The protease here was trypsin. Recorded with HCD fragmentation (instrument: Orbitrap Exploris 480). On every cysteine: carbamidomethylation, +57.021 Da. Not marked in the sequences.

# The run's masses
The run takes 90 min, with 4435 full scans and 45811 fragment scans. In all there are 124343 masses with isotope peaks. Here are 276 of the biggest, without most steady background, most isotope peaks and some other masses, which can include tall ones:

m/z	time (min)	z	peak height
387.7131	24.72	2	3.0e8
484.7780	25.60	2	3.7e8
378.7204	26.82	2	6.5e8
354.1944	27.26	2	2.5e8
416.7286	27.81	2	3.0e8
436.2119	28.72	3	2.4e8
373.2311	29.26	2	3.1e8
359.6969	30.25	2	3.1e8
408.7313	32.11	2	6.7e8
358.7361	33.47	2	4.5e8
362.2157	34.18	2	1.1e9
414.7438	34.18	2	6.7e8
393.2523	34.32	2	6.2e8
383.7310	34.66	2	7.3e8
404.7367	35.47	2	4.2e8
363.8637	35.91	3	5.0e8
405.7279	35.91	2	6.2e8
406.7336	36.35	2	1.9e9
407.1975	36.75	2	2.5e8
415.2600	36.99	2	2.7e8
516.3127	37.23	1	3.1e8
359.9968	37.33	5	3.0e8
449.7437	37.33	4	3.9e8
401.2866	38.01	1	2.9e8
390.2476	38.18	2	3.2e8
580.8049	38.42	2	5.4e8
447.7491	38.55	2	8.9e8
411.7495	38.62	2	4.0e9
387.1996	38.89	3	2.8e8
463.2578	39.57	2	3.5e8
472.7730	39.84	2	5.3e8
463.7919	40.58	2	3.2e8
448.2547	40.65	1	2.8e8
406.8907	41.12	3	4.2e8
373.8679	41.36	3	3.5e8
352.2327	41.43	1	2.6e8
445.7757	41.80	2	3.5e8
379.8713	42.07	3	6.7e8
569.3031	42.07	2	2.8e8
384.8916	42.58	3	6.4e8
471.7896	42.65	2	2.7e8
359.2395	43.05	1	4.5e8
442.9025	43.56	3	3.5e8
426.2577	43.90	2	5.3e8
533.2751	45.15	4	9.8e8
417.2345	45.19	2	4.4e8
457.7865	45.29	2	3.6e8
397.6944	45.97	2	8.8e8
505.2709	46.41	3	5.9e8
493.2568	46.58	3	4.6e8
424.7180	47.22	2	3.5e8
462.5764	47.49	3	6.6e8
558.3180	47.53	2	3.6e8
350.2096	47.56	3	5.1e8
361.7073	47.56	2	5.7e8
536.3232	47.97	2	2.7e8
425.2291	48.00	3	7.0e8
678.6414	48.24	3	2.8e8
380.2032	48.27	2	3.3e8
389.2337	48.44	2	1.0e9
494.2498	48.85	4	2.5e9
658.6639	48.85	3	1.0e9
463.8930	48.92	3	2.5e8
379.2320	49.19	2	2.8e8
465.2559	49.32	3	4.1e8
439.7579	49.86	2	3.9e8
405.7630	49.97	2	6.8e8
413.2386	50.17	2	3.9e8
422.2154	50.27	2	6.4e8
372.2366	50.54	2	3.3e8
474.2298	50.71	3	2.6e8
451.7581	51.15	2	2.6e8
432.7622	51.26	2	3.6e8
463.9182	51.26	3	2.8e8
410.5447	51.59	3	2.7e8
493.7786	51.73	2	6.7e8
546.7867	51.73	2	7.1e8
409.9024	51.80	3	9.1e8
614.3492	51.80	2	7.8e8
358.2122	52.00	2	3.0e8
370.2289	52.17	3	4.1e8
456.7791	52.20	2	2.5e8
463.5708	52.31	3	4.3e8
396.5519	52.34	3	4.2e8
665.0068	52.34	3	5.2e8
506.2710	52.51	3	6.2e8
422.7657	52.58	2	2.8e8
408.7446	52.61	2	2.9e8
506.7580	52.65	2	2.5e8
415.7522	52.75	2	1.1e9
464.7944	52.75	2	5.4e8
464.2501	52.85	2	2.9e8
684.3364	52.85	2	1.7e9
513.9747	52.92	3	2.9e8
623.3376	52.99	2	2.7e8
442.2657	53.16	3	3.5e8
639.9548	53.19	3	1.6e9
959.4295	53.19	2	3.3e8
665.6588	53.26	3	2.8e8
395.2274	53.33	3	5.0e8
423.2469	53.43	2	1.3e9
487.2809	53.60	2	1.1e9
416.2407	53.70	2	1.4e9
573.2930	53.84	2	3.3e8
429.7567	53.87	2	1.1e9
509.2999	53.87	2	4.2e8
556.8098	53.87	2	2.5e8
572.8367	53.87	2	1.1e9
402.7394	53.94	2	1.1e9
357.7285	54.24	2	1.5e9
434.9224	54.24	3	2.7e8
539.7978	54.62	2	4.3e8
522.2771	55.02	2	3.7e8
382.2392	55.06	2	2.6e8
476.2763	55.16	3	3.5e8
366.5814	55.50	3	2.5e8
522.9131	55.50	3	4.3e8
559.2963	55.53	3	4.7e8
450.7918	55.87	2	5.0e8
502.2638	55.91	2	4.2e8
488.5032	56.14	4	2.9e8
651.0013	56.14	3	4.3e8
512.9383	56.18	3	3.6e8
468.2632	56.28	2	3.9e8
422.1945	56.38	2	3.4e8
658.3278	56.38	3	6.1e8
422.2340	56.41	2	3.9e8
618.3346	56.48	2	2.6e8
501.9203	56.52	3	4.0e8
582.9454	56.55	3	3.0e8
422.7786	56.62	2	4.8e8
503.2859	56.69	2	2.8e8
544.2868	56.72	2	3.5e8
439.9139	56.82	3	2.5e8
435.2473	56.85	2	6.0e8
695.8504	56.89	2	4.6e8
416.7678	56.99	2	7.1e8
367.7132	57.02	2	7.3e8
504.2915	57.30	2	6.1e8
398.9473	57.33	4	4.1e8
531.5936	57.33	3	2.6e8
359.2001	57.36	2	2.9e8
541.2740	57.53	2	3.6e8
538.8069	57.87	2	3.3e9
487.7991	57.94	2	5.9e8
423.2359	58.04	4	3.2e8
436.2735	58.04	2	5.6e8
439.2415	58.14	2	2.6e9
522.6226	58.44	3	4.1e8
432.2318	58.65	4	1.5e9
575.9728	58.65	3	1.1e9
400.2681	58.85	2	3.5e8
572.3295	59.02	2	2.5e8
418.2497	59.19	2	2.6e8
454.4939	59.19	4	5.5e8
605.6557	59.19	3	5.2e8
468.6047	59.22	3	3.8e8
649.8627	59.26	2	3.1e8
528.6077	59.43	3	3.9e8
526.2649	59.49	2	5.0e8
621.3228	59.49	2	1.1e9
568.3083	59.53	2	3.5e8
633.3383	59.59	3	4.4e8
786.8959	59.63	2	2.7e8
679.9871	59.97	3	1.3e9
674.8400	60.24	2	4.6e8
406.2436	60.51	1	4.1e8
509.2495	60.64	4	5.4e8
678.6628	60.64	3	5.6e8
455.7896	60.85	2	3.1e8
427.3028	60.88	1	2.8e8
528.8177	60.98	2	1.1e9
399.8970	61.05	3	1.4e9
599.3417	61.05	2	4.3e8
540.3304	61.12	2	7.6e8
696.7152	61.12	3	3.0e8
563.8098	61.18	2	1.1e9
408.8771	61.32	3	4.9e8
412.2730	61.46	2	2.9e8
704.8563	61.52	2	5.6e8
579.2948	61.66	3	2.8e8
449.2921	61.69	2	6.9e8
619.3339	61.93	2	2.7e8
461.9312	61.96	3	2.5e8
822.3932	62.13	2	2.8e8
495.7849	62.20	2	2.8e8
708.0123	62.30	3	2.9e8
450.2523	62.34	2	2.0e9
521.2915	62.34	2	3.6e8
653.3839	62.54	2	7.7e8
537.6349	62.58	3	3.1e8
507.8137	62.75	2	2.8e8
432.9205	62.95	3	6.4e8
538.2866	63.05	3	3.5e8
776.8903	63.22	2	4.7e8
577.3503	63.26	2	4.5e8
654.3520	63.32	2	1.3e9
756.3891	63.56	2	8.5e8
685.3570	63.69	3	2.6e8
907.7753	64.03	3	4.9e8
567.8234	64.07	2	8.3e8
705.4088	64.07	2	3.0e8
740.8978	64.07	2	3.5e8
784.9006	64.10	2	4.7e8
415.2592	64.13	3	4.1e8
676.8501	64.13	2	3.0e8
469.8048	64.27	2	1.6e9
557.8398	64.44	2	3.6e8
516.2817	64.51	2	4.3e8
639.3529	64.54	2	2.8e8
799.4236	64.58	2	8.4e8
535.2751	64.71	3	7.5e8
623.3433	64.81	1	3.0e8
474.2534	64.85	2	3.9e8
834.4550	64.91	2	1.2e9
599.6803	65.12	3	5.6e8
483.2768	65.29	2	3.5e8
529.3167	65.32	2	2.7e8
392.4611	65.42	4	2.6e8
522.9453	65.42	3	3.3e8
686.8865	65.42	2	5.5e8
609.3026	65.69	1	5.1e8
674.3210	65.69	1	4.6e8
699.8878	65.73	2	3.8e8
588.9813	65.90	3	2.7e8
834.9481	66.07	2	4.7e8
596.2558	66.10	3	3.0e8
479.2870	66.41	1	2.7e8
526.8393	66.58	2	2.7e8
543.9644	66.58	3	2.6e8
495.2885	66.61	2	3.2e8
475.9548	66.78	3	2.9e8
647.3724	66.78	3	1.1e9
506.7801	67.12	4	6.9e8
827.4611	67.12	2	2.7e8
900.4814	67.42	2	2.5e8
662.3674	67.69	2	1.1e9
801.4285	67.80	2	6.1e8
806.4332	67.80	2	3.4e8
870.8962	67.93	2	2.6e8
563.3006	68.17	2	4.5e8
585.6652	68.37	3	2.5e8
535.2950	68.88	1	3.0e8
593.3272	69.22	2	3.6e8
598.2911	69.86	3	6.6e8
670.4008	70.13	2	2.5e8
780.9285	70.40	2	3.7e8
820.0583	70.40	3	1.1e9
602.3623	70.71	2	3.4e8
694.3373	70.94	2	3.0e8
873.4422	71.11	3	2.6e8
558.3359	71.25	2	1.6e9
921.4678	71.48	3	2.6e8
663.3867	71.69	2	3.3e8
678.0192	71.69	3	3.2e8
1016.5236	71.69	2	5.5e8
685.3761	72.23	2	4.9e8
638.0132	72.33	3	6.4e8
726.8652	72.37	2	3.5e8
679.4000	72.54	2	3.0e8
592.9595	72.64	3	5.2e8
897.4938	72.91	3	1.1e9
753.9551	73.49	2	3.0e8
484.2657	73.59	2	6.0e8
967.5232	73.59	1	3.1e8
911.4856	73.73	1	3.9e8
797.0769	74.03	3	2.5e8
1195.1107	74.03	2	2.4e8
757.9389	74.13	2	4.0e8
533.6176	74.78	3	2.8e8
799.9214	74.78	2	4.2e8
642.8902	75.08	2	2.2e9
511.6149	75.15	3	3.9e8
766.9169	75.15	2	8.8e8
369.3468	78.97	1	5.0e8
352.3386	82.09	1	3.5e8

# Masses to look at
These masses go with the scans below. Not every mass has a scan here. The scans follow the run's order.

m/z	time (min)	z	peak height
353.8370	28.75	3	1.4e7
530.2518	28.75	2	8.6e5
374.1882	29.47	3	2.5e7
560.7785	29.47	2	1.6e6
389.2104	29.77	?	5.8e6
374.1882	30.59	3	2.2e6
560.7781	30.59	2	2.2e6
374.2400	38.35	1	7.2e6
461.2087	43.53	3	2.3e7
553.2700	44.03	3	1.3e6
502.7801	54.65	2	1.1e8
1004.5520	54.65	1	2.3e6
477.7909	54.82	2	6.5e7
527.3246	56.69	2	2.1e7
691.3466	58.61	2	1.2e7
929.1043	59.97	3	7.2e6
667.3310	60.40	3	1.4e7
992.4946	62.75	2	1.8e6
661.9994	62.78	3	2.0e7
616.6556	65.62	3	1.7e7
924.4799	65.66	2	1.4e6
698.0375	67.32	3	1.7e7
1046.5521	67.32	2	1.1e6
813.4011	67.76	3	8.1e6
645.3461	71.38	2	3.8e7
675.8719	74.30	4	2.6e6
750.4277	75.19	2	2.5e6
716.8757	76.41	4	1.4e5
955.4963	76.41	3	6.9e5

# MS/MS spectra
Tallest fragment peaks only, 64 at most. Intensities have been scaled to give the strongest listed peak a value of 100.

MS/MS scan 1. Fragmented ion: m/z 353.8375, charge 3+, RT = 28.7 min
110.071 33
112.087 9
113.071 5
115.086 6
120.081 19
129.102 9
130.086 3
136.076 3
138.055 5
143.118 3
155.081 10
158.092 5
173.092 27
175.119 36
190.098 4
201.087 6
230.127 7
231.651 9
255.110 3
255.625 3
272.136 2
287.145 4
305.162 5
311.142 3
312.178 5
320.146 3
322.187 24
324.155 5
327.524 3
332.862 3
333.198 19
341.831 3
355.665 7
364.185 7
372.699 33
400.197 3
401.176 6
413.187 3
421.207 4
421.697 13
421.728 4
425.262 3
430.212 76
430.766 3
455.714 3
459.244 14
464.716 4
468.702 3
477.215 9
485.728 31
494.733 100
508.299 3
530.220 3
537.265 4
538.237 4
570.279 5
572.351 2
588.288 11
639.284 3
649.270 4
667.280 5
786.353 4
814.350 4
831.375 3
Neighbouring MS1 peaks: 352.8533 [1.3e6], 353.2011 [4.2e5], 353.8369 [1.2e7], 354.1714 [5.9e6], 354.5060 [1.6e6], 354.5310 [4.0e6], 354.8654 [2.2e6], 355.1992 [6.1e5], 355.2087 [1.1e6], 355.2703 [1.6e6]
Interpretation: AEDREHFR
Est. probability: 0.99
Peak identities: 110.071 (imm. H); 112.087 (imm. R-NH3); 120.081 (imm. F); 158.092 (y1-NH3); 173.092 (a2); 175.119 (y1); 201.087 (b2); 230.127 (y3 2+); 272.136 (internal DR); 287.145 (y6 3+); 305.162 (y2-NH3); 322.187 (y2); 364.185 (y5-NH3 2+); 372.699 (y5 2+); 401.176 (internal EDR); 421.207 (y6-H2O 2+); 421.697 (y6-NH3 2+); 430.212 (y6 2+); 459.244 (y3); 485.728 (y7-H2O 2+); 494.733 (y7 2+); 530.220 (internal EDRE); 538.237 (internal DREH); 570.279 (y4-H2O); 588.288 (y4)

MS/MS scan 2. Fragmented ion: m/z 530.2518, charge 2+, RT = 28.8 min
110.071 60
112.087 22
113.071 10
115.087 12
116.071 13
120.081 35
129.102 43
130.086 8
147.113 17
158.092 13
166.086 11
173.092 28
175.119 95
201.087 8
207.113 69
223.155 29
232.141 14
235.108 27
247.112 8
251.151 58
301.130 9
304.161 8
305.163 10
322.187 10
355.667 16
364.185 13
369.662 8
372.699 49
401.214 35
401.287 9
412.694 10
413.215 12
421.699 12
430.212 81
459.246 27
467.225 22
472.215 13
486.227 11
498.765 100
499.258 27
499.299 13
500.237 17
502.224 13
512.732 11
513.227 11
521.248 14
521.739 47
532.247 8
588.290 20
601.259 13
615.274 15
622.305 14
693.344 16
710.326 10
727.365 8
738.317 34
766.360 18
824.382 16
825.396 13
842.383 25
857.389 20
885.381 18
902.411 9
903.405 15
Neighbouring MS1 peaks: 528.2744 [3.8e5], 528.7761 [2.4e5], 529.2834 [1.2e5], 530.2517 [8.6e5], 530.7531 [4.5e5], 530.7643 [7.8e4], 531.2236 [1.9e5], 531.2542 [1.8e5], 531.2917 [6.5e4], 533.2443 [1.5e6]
Same neutral mass as scan 1, at another charge and at about the same time. Recurring here: scan 1's b2, y1, y2, y3, y4, y5 2+ and y6 2+.
Interpretation: AEDREHFR
Est. probability: 0.99
Peak identities: 110.071 (imm. H); 112.087 (imm. R-NH3); 120.081 (imm. F); 158.092 (y1-NH3); 173.092 (a2); 175.119 (y1); 201.087 (b2); 301.130 (b5 2+); 305.163 (y2-NH3); 322.187 (y2); 364.185 (y5-NH3 2+); 369.662 (b6 2+); 372.699 (y5 2+); 421.699 (y6-NH3 2+); 430.212 (y6 2+); 459.246 (y3); 472.215 (b4); 521.248 (precursor-H2O 2+); 521.739 (precursor-NH3 2+); 588.290 (y4); 601.259 (b5); 710.326 (a6); 727.365 (y5-NH3); 738.317 (b6); 842.383 (y6-NH3); 857.389 (a7); 885.381 (b7)

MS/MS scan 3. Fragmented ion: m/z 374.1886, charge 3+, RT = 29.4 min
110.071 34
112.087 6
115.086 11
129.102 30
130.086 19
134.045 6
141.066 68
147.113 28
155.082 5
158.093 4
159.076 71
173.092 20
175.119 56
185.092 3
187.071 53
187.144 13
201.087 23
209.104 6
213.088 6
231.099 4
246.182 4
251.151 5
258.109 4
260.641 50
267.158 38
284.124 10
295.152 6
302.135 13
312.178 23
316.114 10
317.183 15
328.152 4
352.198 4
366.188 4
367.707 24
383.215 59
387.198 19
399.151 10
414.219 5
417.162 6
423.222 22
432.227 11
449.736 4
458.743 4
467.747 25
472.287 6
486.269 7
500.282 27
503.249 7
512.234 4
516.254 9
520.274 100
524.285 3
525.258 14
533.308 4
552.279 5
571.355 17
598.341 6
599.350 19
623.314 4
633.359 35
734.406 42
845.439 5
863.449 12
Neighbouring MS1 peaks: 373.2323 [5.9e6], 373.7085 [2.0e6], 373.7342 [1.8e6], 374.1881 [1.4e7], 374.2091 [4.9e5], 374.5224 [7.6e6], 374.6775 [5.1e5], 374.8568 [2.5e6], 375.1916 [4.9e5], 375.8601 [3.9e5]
Interpretation: ADAETLHAHR
Est. probability: 0.99
Peak identities: 110.071 (imm. H); 112.087 (imm. R-NH3); 158.093 (y1-NH3); 159.076 (a2); 173.092 (internal AE-CO); 175.119 (y1); 187.071 (b2); 201.087 (internal AE); 209.104 (internal HA); 213.088 (internal ET-H2O); 231.099 (internal ET); 251.151 (internal LH); 258.109 (b3); 260.641 (y4 2+); 284.124 (internal AET-H2O); 295.152 (y2-NH3); 302.135 (internal AET); 312.178 (y2); 316.114 (internal DAE); 317.183 (y5 2+); 352.198 (internal TLH); 366.188 (y3-NH3); 367.707 (y6 2+); 383.215 (y3); 417.162 (internal DAET); 423.222 (y7-H2O 2+); 432.227 (y7 2+); 458.743 (y8-H2O 2+); 467.747 (y8 2+); 503.249 (y4-NH3); 516.254 (y9-H2O 2+); 520.274 (y4); 525.258 (y9 2+); 633.359 (y5); 734.406 (y6); 845.439 (y7-H2O); 863.449 (y7)

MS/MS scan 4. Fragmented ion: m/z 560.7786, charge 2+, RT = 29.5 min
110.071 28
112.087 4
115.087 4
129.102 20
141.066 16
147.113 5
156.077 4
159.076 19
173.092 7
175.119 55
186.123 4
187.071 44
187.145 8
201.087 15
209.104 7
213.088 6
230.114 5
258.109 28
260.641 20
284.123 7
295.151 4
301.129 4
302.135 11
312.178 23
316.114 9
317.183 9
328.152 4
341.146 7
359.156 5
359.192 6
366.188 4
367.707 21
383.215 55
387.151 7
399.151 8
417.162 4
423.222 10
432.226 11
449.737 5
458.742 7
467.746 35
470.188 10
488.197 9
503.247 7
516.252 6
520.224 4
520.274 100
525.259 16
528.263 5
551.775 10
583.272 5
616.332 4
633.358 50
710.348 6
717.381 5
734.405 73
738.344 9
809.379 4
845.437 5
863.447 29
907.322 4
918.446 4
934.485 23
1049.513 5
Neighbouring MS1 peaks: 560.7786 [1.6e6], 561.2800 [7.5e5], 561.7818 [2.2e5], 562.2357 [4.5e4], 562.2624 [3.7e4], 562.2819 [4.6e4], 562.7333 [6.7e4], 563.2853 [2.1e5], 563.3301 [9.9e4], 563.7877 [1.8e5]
The same neutral mass as scan 3, at another charge and at about the same time. Shared peaks include that scan's y5, y5 2+, y6, y6 2+, y7, y7 2+, y8 2+ and y9 2+.
Interpretation: ADAETLHAHR
Est. probability: 0.99
Peak identities: 110.071 (imm. H); 112.087 (imm. R-NH3); 159.076 (a2); 173.092 (internal AE-CO); 175.119 (y1); 187.071 (b2); 201.087 (internal AE); 209.104 (internal HA); 230.114 (a3); 258.109 (b3); 284.123 (internal AET-H2O); 295.151 (y2-NH3); 302.135 (internal AET); 312.178 (y2); 316.114 (internal DAE); 317.183 (y5 2+); 359.156 (a4); 359.192 (y6-NH3 2+); 366.188 (y3-NH3); 367.707 (y6 2+); 383.215 (y3); 387.151 (b4); 417.162 (internal DAET); 423.222 (y7-H2O 2+); 432.226 (y7 2+); 458.742 (y8-H2O 2+); 467.746 (y8 2+); 470.188 (b5-H2O); 488.197 (b5); 503.247 (y4-NH3); 516.252 (y9-H2O 2+); 520.274 (y4); 525.259 (y9 2+); 551.775 (precursor-H2O 2+); 583.272 (b6-H2O); 616.332 (y5-NH3); 633.358 (y5); 710.348 (a7); 717.381 (y6-NH3); 734.405 (y6); 738.344 (b7); 809.379 (b8); 845.437 (y7-H2O); 863.447 (y7); 934.485 (y8); 1049.513 (y9)

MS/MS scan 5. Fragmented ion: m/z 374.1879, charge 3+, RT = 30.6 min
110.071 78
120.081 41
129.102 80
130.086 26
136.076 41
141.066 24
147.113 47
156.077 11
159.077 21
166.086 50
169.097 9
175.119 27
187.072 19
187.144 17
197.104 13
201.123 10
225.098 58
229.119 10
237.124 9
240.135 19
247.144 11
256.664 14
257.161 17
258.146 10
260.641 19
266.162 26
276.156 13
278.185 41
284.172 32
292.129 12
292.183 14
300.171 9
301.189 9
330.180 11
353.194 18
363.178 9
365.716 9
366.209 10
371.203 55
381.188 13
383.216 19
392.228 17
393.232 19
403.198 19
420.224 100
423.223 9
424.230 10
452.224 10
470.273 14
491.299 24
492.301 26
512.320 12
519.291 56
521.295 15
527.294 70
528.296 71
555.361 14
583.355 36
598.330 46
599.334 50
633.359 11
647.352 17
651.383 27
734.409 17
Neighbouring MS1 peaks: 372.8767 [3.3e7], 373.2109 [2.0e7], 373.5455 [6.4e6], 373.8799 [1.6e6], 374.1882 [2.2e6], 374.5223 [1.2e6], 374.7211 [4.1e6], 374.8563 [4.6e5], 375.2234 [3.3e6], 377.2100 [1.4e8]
The same neutral mass as scan 4, in a different charge state. Recurring here: that scan's b2, y1, y3, y5 and y6.
Interpretation: ADAETLHAHR
Est. probability: 0.80
Peak identities: 110.071 (imm. H); 159.077 (a2); 175.119 (y1); 187.072 (b2); 260.641 (y4 2+); 383.216 (y3); 423.223 (y7-H2O 2+); 633.359 (y5); 734.409 (y6)

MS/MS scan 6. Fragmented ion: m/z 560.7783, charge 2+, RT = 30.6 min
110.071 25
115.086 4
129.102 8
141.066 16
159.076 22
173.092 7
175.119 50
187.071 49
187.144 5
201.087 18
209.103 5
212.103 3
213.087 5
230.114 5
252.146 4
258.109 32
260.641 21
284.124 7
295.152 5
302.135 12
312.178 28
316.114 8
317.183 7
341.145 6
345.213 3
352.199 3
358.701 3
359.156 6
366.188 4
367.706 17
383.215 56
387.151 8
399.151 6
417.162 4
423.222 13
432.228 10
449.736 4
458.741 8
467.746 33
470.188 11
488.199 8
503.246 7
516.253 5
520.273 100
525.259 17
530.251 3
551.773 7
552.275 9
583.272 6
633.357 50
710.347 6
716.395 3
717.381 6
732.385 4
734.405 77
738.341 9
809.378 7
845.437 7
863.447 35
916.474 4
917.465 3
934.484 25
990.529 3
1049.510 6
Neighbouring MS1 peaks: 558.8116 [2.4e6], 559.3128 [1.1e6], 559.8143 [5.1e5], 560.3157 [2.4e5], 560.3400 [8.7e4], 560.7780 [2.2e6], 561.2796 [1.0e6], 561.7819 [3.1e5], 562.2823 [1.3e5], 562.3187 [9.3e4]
The same precursor as scan 4. The peaks in common include that scan's y6, y6 2+, y7, y7 2+, y8, y8 2+, y9 and y9 2+.
Interpretation: ADAETLHAHR
Est. probability: 0.99
Peak identities: 110.071 (imm. H); 159.076 (a2); 173.092 (internal AE-CO); 175.119 (y1); 187.071 (b2); 201.087 (internal AE); 209.103 (internal HA); 230.114 (a3); 258.109 (b3); 284.124 (internal AET-H2O); 295.152 (y2-NH3); 302.135 (internal AET); 312.178 (y2); 316.114 (internal DAE); 317.183 (y5 2+); 352.199 (internal TLH); 358.701 (y6-H2O 2+); 359.156 (a4); 366.188 (y3-NH3); 367.706 (y6 2+); 383.215 (y3); 387.151 (b4); 417.162 (internal DAET); 423.222 (y7-H2O 2+); 432.228 (y7 2+); 458.741 (y8-H2O 2+); 467.746 (y8 2+); 470.188 (b5-H2O); 488.199 (b5); 503.246 (y4-NH3); 516.253 (y9-H2O 2+); 520.273 (y4); 525.259 (y9 2+); 551.773 (precursor-H2O 2+); 552.275 (precursor-H2O 2+ M+1); 583.272 (b6-H2O); 633.357 (y5); 710.347 (a7); 716.395 (y6-H2O); 717.381 (y6-NH3); 734.405 (y6); 738.341 (b7); 809.378 (b8); 845.437 (y7-H2O); 863.447 (y7); 916.474 (y8-H2O); 917.465 (y8-NH3); 934.484 (y8); 1049.510 (y9)

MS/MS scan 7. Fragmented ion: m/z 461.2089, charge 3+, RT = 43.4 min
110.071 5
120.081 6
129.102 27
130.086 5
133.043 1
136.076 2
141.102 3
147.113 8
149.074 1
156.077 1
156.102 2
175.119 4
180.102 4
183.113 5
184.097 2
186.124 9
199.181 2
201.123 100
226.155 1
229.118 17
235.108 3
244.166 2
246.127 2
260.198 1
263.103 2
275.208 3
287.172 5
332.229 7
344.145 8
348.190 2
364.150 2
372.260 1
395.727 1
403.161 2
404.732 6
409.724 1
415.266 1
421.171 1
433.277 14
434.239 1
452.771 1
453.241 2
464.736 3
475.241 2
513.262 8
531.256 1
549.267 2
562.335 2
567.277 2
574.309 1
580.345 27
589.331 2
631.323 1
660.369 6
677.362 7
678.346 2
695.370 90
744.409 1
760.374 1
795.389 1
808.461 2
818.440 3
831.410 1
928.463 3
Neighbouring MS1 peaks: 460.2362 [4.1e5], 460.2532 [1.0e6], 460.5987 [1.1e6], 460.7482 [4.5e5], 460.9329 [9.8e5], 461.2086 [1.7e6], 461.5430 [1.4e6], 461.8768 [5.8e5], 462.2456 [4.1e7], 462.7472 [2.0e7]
Interpretation: MCLGCQEMKPK
Est. probability: 0.90
Peak identities: 129.102 (y1-H2O); 130.086 (y1-NH3); 133.043 (imm. C(cam)); 147.113 (y1); 226.155 (y2-H2O); 244.166 (y2); 372.260 (y3)
Likely co-fragmented peptide: IIKPPAGEVYHR, 3+, precursor 460.60. Ions: 175.119 (y1); 475.241 (y3); 574.309 (y4); 760.374 (y6); 831.410 (y7); 928.463 (y8)

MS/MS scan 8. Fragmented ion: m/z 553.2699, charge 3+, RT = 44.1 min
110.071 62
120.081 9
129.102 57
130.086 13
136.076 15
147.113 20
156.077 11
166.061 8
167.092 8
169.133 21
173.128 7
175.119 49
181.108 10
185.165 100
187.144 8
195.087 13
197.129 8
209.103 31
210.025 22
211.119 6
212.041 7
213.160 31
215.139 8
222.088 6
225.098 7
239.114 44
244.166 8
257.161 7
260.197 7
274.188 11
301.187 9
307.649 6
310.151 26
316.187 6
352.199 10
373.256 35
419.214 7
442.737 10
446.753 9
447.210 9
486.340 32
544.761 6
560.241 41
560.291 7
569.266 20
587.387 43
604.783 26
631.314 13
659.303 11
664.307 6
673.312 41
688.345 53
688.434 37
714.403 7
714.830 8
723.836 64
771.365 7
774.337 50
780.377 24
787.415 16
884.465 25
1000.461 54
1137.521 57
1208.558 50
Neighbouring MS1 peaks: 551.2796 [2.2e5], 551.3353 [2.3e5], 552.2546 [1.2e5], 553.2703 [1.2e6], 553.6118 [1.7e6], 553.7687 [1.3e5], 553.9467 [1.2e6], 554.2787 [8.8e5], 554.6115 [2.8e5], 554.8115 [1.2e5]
Interpretation: SRDSNVDPVGACVGPK
Est. probability: 0.99
Peak identities: 129.102 (y1-H2O); 130.086 (y1-NH3); 147.113 (y1); 244.166 (y2); 301.187 (y3); 307.649 (y6-NH3 2+); 442.737 (y9 2+); 560.241 (b5); 560.291 (y5); 688.345 (y7); 774.337 (b7); 787.415 (y8); 884.465 (y9)

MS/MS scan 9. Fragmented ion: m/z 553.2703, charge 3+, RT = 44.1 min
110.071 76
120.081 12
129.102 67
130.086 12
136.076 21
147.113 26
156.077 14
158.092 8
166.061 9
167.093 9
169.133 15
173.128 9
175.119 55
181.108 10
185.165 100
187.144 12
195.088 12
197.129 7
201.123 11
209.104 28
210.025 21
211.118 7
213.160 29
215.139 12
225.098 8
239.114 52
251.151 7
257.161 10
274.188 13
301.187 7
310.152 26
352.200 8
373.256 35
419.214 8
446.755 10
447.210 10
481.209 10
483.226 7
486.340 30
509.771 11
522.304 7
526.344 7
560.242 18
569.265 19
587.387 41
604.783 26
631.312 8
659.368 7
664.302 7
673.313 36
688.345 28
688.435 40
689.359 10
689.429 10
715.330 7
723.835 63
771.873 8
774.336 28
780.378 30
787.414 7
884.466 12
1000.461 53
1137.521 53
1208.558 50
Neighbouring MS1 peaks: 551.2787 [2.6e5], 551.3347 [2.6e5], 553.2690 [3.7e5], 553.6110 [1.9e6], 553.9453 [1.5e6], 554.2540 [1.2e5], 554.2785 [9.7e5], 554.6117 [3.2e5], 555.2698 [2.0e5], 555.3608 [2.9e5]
Same precursor as scan 8 and at about the same time. The peaks in common include scan 8's b5, b7, y1, y3, y7, y8 and y9.
Interpretation: SRDSNVDPVGACVGPK
Est. probability: 0.90
Peak identities: 129.102 (y1-H2O); 130.086 (y1-NH3); 147.113 (y1); 301.187 (y3); 560.242 (b5); 688.345 (y7); 774.336 (b7); 787.414 (y8); 884.466 (y9)

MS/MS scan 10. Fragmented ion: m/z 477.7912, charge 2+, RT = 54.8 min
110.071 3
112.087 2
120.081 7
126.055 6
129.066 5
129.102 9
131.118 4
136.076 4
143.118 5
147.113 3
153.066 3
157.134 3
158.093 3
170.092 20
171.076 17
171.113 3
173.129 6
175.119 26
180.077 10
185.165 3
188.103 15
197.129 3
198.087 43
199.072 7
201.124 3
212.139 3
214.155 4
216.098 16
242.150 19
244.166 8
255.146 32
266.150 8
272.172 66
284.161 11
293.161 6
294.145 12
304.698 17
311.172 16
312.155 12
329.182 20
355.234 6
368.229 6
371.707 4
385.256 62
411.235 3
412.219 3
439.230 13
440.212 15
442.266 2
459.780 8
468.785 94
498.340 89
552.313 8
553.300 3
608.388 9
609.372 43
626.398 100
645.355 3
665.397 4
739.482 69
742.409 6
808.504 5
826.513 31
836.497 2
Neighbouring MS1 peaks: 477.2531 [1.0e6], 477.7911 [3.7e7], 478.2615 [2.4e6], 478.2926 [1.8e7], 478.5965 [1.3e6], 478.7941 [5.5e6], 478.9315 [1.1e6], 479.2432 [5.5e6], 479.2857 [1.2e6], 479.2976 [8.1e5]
Interpretation: QSIQILPR
Est. probability: 0.99
Peak identities: 112.087 (imm. R-NH3); 158.093 (y1-NH3); 173.129 (internal SI-CO); 175.119 (y1); 188.103 (a2); 198.087 (b2-H2O); 199.072 (b2-NH3); 201.124 (internal SI); 214.155 (internal IQ-CO); 216.098 (b2); 242.150 (internal IQ); 255.146 (y2-NH3); 272.172 (y2); 311.172 (b3-H2O); 312.155 (b3-NH3); 329.182 (b3); 355.234 (internal IQI); 368.229 (y3-NH3); 385.256 (y3); 439.230 (b4-H2O); 440.212 (b4-NH3); 442.266 (internal SIQI); 468.785 (precursor-H2O 2+); 498.340 (y4); 552.313 (b5-H2O); 553.300 (b5-NH3); 609.372 (y5-NH3); 626.398 (y5); 665.397 (b6-H2O); 739.482 (y6); 808.504 (y7-H2O); 826.513 (y7)

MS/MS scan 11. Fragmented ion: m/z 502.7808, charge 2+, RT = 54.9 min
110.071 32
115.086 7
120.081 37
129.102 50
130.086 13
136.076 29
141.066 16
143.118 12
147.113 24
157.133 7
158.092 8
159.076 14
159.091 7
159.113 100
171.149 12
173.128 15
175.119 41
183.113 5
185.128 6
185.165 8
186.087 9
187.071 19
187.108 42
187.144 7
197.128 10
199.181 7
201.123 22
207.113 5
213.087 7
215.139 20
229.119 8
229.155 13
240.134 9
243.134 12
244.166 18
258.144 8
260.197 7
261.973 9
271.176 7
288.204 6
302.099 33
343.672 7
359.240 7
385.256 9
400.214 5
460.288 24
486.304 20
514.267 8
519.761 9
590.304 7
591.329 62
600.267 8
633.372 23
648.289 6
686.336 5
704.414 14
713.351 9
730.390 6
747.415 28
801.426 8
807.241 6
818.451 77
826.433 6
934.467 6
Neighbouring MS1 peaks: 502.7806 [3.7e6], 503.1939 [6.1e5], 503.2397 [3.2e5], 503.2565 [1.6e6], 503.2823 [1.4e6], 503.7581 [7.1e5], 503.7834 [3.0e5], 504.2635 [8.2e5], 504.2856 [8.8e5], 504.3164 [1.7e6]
Interpretation: SVANFTRPL
Est. probability: 0.99
Peak identities: 120.081 (imm. F); 159.113 (a2); 187.108 (b2); 229.155 (y2); 240.134 (b3-H2O); 258.144 (b3); 385.256 (y3); 486.304 (y4); 633.372 (y5); 730.390 (y6-NH3); 747.415 (y6); 801.426 (y7-NH3); 818.451 (y7)

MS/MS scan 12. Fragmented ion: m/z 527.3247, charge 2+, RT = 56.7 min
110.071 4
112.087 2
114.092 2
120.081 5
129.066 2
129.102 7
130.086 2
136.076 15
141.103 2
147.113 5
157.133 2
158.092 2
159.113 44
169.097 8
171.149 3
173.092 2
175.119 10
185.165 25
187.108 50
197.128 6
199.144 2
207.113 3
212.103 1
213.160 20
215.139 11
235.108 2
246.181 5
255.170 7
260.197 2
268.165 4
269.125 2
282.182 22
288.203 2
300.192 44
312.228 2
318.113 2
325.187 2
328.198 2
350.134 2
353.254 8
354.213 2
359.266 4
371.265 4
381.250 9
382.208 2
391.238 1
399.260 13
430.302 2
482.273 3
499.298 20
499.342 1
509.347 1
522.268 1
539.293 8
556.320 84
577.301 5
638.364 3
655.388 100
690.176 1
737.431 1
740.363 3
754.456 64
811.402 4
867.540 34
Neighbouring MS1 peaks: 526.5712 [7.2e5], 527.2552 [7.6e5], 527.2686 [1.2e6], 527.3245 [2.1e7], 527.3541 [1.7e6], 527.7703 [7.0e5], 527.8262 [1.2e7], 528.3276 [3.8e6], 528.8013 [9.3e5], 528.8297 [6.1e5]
Interpretation: SVIVVGPNLR
Est. probability: 0.99
Peak identities: 112.087 (imm. R-NH3); 158.092 (y1-NH3); 159.113 (a2); 169.097 (b2-H2O); 171.149 (internal VV-CO); 175.119 (y1); 185.165 (internal VI-CO); 187.108 (b2); 199.144 (internal VV); 212.103 (internal PN); 213.160 (internal VI); 269.125 (internal GPN); 282.182 (b3-H2O); 288.203 (y2); 300.192 (b3); 312.228 (internal VIV); 325.187 (internal PNL); 328.198 (y6 2+); 371.265 (a4); 381.250 (b4-H2O); 382.208 (internal GPNL); 399.260 (b4); 482.273 (y4-NH3); 499.298 (y4); 539.293 (y5-NH3); 556.320 (y5); 638.364 (y6-NH3); 655.388 (y6); 737.431 (y7-NH3); 754.456 (y7); 867.540 (y8)

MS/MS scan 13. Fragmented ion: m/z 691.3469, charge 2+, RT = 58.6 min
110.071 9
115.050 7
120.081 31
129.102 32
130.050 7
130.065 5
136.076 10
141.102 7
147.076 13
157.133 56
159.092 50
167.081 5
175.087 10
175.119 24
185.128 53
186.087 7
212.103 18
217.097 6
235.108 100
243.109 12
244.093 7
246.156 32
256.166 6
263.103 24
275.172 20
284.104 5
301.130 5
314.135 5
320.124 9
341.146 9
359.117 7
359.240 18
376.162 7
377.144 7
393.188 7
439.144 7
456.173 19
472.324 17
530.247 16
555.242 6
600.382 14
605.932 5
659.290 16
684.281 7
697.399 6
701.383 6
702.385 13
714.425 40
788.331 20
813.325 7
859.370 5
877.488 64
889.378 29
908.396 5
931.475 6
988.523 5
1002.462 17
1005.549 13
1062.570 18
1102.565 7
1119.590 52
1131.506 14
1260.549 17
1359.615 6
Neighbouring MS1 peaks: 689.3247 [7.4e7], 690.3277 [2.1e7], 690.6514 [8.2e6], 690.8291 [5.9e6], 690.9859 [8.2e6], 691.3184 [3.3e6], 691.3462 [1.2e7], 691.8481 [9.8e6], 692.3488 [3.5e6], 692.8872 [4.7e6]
Interpretation: DFGGQYNQLIAR
Est. probability: 0.99
Peak identities: 115.050 (internal GG); 120.081 (imm. F); 136.076 (imm. Y); 157.133 (internal IA-CO); 175.119 (y1); 185.128 (internal IA); 186.087 (internal GQ); 235.108 (a2); 243.109 (internal NQ); 246.156 (y2); 263.103 (b2); 320.124 (b3); 359.240 (y3); 377.144 (b4); 472.324 (y4); 600.382 (y5); 697.399 (y6-NH3); 714.425 (y6); 877.488 (y7); 988.523 (y8-NH3); 1005.549 (y8); 1062.570 (y9); 1102.565 (y10-NH3); 1119.590 (y10)

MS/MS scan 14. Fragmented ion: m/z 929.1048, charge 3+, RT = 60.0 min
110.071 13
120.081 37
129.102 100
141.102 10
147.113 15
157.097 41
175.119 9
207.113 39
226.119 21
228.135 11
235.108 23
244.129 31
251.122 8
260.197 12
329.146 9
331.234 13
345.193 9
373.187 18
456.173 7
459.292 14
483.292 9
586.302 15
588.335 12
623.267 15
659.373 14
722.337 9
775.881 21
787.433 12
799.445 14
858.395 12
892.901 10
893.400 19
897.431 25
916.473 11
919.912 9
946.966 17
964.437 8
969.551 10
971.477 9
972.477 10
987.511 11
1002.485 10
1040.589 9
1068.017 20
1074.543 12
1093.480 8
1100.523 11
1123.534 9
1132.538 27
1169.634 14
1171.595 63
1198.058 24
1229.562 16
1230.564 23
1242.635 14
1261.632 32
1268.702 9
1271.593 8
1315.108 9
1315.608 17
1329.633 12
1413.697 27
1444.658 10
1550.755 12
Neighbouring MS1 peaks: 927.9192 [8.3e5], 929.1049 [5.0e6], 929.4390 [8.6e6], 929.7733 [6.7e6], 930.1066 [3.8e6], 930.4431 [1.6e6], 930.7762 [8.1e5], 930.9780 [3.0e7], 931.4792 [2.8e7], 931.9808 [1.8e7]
Interpretation: GVSFMENQVGWHGNAPSAEQAEQALK
Est. probability: 0.99
Peak identities: 110.071 (imm. H); 120.081 (imm. F); 129.102 (a2); 147.113 (y1); 157.097 (b2); 207.113 (internal SF-CO); 226.119 (b3-H2O); 228.135 (internal QV); 235.108 (internal SF); 244.129 (b3); 260.197 (y2); 329.146 (internal AEQ); 331.234 (y3); 373.187 (b4-H2O); 459.292 (y4); 586.302 (y11 2+); 588.335 (y5); 659.373 (y6); 775.881 (y15 2+); 787.433 (y7); 897.431 (y17 2+); 916.473 (y8); 946.966 (y18 2+); 987.511 (y9); 1002.485 (y19-NH3 2+); 1068.017 (y20 2+); 1074.543 (y10); 1123.534 (y21-H2O 2+); 1132.538 (y21 2+); 1171.595 (y11); 1198.058 (y22 2+); 1242.635 (y12); 1271.593 (y23 2+); 1315.108 (y24 2+); 1315.608 (y24 2+ M+1); 1413.697 (y14); 1550.755 (y15)

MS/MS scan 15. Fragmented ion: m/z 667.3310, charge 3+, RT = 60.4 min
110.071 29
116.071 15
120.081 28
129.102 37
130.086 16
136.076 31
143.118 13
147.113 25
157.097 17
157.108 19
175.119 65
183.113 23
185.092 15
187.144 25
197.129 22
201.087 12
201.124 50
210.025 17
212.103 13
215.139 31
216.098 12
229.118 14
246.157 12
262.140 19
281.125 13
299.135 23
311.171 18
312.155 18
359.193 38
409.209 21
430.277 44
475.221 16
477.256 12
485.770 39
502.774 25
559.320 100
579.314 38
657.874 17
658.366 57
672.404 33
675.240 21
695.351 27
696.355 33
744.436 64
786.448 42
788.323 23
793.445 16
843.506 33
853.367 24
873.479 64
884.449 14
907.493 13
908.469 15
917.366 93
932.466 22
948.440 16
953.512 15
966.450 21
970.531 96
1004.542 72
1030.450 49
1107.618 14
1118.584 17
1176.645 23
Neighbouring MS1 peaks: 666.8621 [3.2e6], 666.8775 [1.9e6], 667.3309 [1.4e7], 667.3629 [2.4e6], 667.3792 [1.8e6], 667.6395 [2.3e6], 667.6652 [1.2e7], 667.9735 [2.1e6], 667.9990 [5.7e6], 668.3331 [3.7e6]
Interpretation: STSM(ox)HDLELPSNIEAIAR
Est. probability: 0.99
Peak identities: 110.071 (imm. H); 157.108 (y1-H2O); 175.119 (y1); 246.157 (y2); 281.125 (internal PSN-H2O); 299.135 (internal PSN); 430.277 (y4); 477.256 (y9-NH3 2+); 485.770 (y9 2+); 559.320 (y5); 672.404 (y6); 675.240 (b6); 786.448 (y7); 788.323 (b7); 853.367 (b8-CH4SO); 873.479 (y8); 917.366 (b8); 953.512 (y9-NH3); 966.450 (b9-CH4SO); 970.531 (y9); 1030.450 (b9)

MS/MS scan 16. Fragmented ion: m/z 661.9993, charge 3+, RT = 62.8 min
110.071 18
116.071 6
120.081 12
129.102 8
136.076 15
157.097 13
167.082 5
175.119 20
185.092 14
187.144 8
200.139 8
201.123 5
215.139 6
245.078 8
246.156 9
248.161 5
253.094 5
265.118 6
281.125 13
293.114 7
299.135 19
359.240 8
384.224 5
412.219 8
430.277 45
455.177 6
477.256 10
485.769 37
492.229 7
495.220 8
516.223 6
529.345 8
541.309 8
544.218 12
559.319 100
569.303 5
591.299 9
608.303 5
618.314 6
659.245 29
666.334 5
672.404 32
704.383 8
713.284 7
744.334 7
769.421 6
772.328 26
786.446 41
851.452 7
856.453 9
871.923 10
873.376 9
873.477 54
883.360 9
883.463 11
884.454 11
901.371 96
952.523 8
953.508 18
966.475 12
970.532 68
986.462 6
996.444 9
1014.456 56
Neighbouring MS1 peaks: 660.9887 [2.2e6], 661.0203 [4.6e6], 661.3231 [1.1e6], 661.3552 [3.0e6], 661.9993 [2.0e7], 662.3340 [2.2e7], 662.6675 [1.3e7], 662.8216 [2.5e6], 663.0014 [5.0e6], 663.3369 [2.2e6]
Against scan 15, the neutral mass is about 16.00 Da lighter. The peaks in common include scan 15's y2, y4, y5, y6, y7, y8, y9 and y9 2+. Moved by the same mass: scan 15's b6 to 659.245, b7 to 772.328, b8 to 901.371, b9 to 1014.456.
Interpretation: STSMHDLELPSNIEAIAR
Est. probability: 0.99
Peak identities: 110.071 (imm. H); 157.097 (internal PS-CO); 167.082 (internal PS-H2O); 175.119 (y1); 185.092 (internal PS); 246.156 (y2); 253.094 (internal HD); 281.125 (internal PSN-H2O); 299.135 (internal PSN); 359.240 (y3); 412.219 (internal LPSN); 430.277 (y4); 477.256 (y9-NH3 2+); 485.769 (y9 2+); 495.220 (internal HDLE); 516.223 (a5); 541.309 (y5-H2O); 544.218 (b5); 559.319 (y5); 659.245 (b6); 672.404 (y6); 744.334 (a7); 769.421 (y7-NH3); 772.328 (b7); 786.446 (y7); 856.453 (y8-NH3); 873.376 (a8); 873.477 (y8); 883.360 (b8-H2O); 901.371 (b8); 952.523 (y9-H2O); 953.508 (y9-NH3); 970.532 (y9); 986.462 (a9); 996.444 (b9-H2O); 1014.456 (b9)

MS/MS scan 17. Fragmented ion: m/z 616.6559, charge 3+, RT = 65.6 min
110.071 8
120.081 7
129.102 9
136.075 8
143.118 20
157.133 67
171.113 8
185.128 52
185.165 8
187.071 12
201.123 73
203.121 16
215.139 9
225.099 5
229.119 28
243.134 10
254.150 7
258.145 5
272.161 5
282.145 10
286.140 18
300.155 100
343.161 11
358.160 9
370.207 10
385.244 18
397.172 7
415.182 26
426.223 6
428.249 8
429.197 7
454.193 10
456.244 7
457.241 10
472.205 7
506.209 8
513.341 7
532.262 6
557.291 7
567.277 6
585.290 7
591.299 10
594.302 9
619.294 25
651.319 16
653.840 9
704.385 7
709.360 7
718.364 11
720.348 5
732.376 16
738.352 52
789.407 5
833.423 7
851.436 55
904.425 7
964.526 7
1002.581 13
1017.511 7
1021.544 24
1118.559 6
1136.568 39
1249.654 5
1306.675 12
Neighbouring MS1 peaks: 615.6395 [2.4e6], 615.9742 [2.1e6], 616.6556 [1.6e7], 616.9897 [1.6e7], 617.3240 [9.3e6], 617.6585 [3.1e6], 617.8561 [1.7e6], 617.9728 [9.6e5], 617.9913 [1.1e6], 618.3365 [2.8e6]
Interpretation: LADIEGIDGIISGHSHLT
Est. probability: 0.99
Peak identities: 110.071 (imm. H); 143.118 (internal GI-CO); 157.133 (a2); 171.113 (internal GI); 185.128 (b2); 187.071 (internal AD); 201.123 (internal IS); 215.139 (y2-H2O); 225.099 (internal HS); 229.119 (internal DI); 243.134 (internal IE); 258.145 (internal ISG); 272.161 (a3); 282.145 (b3-H2O); 286.140 (internal GID); 300.155 (b3); 343.161 (internal GIDG); 358.160 (internal DIE); 370.207 (y3); 415.182 (internal DIEG); 426.223 (y8 2+); 429.197 (internal ADIE); 457.241 (y4); 594.302 (y5); 651.319 (y6); 653.840 (y13 2+); 709.360 (y14-H2O 2+); 718.364 (y14 2+); 720.348 (y7-H2O); 738.352 (y7); 833.423 (y8-H2O); 851.436 (y8); 964.526 (y9); 1021.544 (y10); 1118.559 (y11-H2O); 1136.568 (y11); 1249.654 (y12); 1306.675 (y13)

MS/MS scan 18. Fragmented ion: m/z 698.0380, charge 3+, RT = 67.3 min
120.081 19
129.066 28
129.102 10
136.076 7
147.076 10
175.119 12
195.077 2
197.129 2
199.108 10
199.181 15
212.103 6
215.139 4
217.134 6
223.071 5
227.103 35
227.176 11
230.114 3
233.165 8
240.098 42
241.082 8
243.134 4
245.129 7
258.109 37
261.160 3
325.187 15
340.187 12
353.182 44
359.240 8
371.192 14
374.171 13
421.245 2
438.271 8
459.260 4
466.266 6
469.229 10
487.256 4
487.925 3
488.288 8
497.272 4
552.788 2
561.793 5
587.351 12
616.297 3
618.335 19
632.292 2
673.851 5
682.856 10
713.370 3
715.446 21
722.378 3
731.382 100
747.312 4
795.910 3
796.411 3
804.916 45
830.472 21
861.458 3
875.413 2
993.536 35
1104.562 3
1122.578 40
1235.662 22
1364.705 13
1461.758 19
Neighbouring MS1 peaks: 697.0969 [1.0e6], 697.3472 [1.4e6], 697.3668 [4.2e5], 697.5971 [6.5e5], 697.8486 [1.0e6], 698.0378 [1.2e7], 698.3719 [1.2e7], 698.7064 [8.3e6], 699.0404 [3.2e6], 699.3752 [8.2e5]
Interpretation: EQLIFPEIEYDKVEAIR
Est. probability: 0.99
Peak identities: 120.081 (imm. F); 136.076 (imm. Y); 175.119 (y1); 199.108 (internal PE-CO); 199.181 (internal LI-CO); 215.139 (internal EI-CO); 217.134 (internal FP-CO); 227.103 (internal PE); 227.176 (internal LI); 230.114 (a2); 233.165 (internal IF-CO); 240.098 (b2-H2O); 241.082 (b2-NH3); 243.134 (internal EI); 245.129 (internal FP); 258.109 (b2); 261.160 (internal IF); 340.187 (internal PEI); 353.182 (b3-H2O); 359.240 (y3); 371.192 (b3); 374.171 (internal FPE); 466.266 (b4-H2O); 469.229 (internal PEIE); 487.256 (internal IFPE); 488.288 (y4); 497.272 (y8 2+); 552.788 (y9-H2O 2+); 561.793 (y9 2+); 587.351 (y5); 618.335 (y10 2+); 632.292 (internal PEIEY); 673.851 (y11-H2O 2+); 682.856 (y11 2+); 715.446 (y6); 722.378 (y12-H2O 2+); 731.382 (y12 2+); 795.910 (y13-H2O 2+); 796.411 (y13-NH3 2+); 804.916 (y13 2+); 830.472 (y7); 861.458 (y14 2+); 993.536 (y8); 1104.562 (y9-H2O); 1122.578 (y9); 1235.662 (y10); 1364.705 (y11); 1461.758 (y12)

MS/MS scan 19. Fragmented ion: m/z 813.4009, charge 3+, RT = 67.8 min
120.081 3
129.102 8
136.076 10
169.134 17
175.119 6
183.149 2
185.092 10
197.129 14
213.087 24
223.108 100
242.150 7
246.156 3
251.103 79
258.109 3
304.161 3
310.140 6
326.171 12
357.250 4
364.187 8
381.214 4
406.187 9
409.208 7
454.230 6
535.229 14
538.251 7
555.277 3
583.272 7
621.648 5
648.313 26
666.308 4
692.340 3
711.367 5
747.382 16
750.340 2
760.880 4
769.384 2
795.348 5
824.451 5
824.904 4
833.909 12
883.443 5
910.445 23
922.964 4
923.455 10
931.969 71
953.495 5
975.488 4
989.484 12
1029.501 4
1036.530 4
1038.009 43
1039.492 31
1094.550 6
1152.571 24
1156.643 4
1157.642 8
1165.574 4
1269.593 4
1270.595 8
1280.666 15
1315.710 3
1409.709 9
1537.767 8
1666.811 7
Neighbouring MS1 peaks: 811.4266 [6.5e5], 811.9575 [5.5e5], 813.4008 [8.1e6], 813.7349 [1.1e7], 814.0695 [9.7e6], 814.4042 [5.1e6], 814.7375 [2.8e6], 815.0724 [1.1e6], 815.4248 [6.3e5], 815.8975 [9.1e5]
Interpretation: SYLPDPVEQEKLEYVLECAR
Est. probability: 0.99
Peak identities: 136.076 (imm. Y); 169.134 (internal PV-CO); 175.119 (y1); 185.092 (internal PD-CO); 197.129 (internal PV); 213.087 (internal PD); 223.108 (a2); 246.156 (y2); 251.103 (b2); 258.109 (internal EQ); 310.140 (internal PDP); 326.171 (internal LPD); 364.187 (b3); 406.187 (y3); 409.208 (internal PDPV); 454.230 (internal PVEQ); 535.229 (y4); 538.251 (internal PDPVE); 583.272 (internal PVEQE); 648.313 (y5); 666.308 (internal PDPVEQ); 692.340 (y17 3+); 711.367 (internal PVEQEK); 747.382 (y6); 760.880 (y12-NH3 2+); 769.384 (y12 2+); 824.904 (y13-H2O 2+); 833.909 (y13 2+); 883.443 (y14 2+); 910.445 (y7); 922.964 (y15-H2O 2+); 923.455 (y15-NH3 2+); 931.969 (y15 2+); 989.484 (y16 2+); 1038.009 (y17 2+); 1039.492 (y8); 1094.550 (y18 2+); 1152.571 (y9); 1269.593 (b11-NH3); 1280.666 (y10); 1409.709 (y11); 1537.767 (y12); 1666.811 (y13)

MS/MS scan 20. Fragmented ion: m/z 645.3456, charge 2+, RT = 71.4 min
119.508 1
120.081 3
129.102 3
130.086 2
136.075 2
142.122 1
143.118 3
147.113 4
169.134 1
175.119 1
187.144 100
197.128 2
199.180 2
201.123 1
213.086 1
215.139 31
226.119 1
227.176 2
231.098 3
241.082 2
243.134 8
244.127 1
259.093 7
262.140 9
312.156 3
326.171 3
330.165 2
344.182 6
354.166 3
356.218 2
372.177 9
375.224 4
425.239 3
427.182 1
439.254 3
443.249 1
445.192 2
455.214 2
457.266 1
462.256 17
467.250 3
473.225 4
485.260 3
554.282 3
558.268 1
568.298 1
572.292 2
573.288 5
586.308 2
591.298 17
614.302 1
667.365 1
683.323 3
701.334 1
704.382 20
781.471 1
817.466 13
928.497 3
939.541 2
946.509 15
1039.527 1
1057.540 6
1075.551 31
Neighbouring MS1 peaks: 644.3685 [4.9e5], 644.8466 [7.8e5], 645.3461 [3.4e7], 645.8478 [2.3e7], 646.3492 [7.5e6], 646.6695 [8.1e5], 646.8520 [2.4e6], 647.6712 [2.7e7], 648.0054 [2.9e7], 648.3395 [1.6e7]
Interpretation: TLEELIESIDK
Est. probability: 0.99
Peak identities: 129.102 (y1-H2O); 130.086 (y1-NH3); 147.113 (y1); 187.144 (a2); 197.128 (b2-H2O); 199.180 (internal LI-CO); 201.123 (internal SI); 215.139 (b2); 227.176 (internal LI); 231.098 (internal EE-CO); 241.082 (internal EE-H2O); 243.134 (internal LE); 244.127 (y2-H2O); 259.093 (internal EE); 262.140 (y2); 312.156 (internal IES-H2O); 326.171 (b3-H2O); 330.165 (internal IES); 344.182 (b3); 354.166 (internal LEE-H2O); 356.218 (internal ELI); 372.177 (internal LEE); 375.224 (y3); 443.249 (internal LIES); 445.192 (internal ESID); 455.214 (b4-H2O); 462.256 (y4); 473.225 (b4); 485.260 (internal LEEL); 568.298 (b5-H2O); 573.288 (y5-H2O); 586.308 (b5); 591.298 (y5); 704.382 (y6); 817.466 (y7); 928.497 (y8-H2O); 946.509 (y8); 1057.540 (y9-H2O); 1075.551 (y9)

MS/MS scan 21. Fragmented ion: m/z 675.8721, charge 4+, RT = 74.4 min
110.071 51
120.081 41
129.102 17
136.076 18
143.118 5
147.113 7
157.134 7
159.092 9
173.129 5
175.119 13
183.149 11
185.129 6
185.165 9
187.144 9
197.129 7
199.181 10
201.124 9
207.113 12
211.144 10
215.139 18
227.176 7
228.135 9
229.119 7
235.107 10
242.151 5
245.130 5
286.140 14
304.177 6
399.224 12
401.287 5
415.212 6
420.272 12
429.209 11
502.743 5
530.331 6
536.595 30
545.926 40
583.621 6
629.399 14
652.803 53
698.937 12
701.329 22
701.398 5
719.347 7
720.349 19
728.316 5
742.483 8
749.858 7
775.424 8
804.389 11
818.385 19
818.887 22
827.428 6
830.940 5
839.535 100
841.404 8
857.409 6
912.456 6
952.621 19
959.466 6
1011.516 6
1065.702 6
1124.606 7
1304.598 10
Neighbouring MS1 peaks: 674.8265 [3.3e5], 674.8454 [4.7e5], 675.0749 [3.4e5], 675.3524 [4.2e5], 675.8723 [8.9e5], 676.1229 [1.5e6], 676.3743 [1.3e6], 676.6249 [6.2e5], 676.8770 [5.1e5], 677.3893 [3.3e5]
Interpretation: DRFIGMHFWNPPHIIPLVELIR
Est. probability: 0.99
Peak identities: 110.071 (imm. H); 120.081 (imm. F); 159.092 (imm. W); 175.119 (y1); 183.149 (internal IP-CO); 199.181 (internal II-CO); 201.124 (internal VE-CO); 211.144 (internal IP); 227.176 (internal II); 229.119 (internal VE); 304.177 (internal RF); 401.287 (y3); 420.272 (y7 2+); 429.209 (b7 2+); 502.743 (b8 2+); 530.331 (y4); 545.926 (b13 3+); 583.621 (b14 3+); 629.399 (y5); 652.803 (b10 2+); 698.937 (y12 2+); 701.329 (b11 2+); 720.349 (b6); 742.483 (y6); 749.858 (b12 2+); 818.385 (b13 2+); 818.887 (b13 2+ M+1); 839.535 (y7); 857.409 (b7); 952.621 (y8); 1065.702 (y9); 1304.598 (b10)

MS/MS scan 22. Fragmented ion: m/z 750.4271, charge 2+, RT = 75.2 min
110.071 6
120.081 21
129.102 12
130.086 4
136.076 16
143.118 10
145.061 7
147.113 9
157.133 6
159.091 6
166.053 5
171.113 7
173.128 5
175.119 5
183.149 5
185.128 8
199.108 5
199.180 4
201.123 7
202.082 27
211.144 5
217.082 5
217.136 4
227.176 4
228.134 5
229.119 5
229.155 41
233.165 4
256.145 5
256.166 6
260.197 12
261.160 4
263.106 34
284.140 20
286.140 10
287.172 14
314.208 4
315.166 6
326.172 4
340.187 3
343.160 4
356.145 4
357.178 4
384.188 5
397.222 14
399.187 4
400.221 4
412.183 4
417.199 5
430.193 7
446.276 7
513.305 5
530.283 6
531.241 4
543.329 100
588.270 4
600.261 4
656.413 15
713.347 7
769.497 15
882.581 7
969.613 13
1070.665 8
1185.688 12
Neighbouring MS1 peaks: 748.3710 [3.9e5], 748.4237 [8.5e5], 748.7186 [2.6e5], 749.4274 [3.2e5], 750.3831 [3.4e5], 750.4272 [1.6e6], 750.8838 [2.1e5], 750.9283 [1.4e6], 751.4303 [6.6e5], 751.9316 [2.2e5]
Interpretation: SGGLDTSIIIPWLK
Est. probability: 0.99
Peak identities: 129.102 (y1-H2O); 130.086 (y1-NH3); 143.118 (internal GL-CO); 145.061 (b2); 147.113 (y1); 159.091 (imm. W); 171.113 (internal GL); 173.128 (internal SI-CO); 183.149 (internal IP-CO); 199.180 (internal II-CO); 201.123 (internal SI); 202.082 (b3); 211.144 (internal IP); 217.082 (internal DT); 227.176 (internal II); 228.134 (internal GGL); 229.119 (internal LD); 256.145 (internal PW-CO); 260.197 (y2); 284.140 (internal PW); 286.140 (internal GLD); 287.172 (a4); 314.208 (internal SII); 315.166 (b4); 343.160 (internal GGLD); 397.222 (internal IPW); 412.183 (b5-H2O); 417.199 (internal LDTS); 430.193 (b5); 446.276 (y3); 531.241 (b6); 543.329 (y4); 600.261 (b7-H2O); 656.413 (y5); 713.347 (b8-H2O); 769.497 (y6); 882.581 (y7); 969.613 (y8); 1070.665 (y9); 1185.688 (y10)

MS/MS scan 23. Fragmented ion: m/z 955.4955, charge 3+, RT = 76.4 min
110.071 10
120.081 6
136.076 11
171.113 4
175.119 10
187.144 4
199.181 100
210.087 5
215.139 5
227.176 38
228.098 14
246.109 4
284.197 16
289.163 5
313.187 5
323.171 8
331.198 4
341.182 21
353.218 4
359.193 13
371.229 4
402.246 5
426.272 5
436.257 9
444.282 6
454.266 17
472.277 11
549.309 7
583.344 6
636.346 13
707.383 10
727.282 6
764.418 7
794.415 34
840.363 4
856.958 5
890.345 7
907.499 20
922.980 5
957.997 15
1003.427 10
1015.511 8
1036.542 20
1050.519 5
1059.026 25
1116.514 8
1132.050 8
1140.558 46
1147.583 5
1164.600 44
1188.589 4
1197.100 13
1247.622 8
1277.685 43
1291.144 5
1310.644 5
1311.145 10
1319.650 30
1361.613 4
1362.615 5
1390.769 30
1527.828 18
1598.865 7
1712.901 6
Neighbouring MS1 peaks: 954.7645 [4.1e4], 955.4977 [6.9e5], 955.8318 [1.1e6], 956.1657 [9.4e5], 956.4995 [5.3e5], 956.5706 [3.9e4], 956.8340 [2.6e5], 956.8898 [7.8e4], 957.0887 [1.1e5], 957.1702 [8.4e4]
Interpretation: IIGSTIYSDAMNAHLIQEISASFLNR
Est. probability: 0.99
Peak identities: 110.071 (imm. H); 120.081 (imm. F); 136.076 (imm. Y); 171.113 (internal IG); 175.119 (y1); 187.144 (internal TI-CO); 199.181 (a2); 215.139 (internal TI); 227.176 (b2); 228.098 (internal GST-H2O); 246.109 (internal GST); 284.197 (b3); 289.163 (y2); 353.218 (b4-H2O); 359.193 (internal IGST); 371.229 (b4); 402.246 (y3); 444.282 (a5); 454.266 (b5-H2O); 472.277 (b5); 549.309 (y4); 636.346 (y5); 707.383 (y6); 764.418 (y13 2+); 794.415 (y7); 856.958 (y15 2+); 907.499 (y8); 957.997 (y17 2+); 1015.511 (y18 2+); 1036.542 (y9); 1050.519 (y19-NH3 2+); 1059.026 (y19 2+); 1132.050 (y20-NH3 2+); 1140.558 (y20 2+); 1147.583 (y10-NH3); 1164.600 (y10); 1188.589 (y21-NH3 2+); 1197.100 (y21 2+); 1247.622 (y22 2+); 1277.685 (y11); 1291.144 (y23 2+); 1310.644 (y24-H2O 2+); 1311.145 (y24-NH3 2+); 1319.650 (y24 2+); 1390.769 (y12); 1527.828 (y13); 1598.865 (y14); 1712.901 (y15)

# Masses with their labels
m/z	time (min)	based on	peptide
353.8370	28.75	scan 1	AEDREHFR
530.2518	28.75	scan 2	AEDREHFR
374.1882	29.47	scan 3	ADAETLHAHR
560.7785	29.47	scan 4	ADAETLHAHR
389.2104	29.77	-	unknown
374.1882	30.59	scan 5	ADAETLHAHR (uncertain)
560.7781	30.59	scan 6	ADAETLHAHR
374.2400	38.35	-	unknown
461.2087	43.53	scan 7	MCLGCQEMKPK
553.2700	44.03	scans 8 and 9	SRDSNVDPVGACVGPK
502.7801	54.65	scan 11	SVANFTRPL
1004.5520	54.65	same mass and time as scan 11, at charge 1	SVANFTRPL
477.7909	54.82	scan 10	QSIQILPR
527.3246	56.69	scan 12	SVIVVGPNLR
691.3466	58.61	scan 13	DFGGQYNQLIAR
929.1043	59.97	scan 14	GVSFMENQVGWHGNAPSAEQAEQALK
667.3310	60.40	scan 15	STSM(ox)HDLELPSNIEAIAR
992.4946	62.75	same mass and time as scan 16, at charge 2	STSMHDLELPSNIEAIAR
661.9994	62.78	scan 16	STSMHDLELPSNIEAIAR
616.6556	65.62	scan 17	LADIEGIDGIISGHSHLT
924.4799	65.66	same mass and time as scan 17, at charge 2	LADIEGIDGIISGHSHLT
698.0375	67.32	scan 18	EQLIFPEIEYDKVEAIR
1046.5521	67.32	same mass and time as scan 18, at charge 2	EQLIFPEIEYDKVEAIR
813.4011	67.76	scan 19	SYLPDPVEQEKLEYVLECAR
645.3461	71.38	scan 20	TLEELIESIDK
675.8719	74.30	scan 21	DRFIGMHFWNPPHIIPLVELIR
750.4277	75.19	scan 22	SGGLDTSIIIPWLK
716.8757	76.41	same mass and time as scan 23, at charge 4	IIGSTIYSDAMNAHLIQEISASFLNR
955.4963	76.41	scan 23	IIGSTIYSDAMNAHLIQEISASFLNR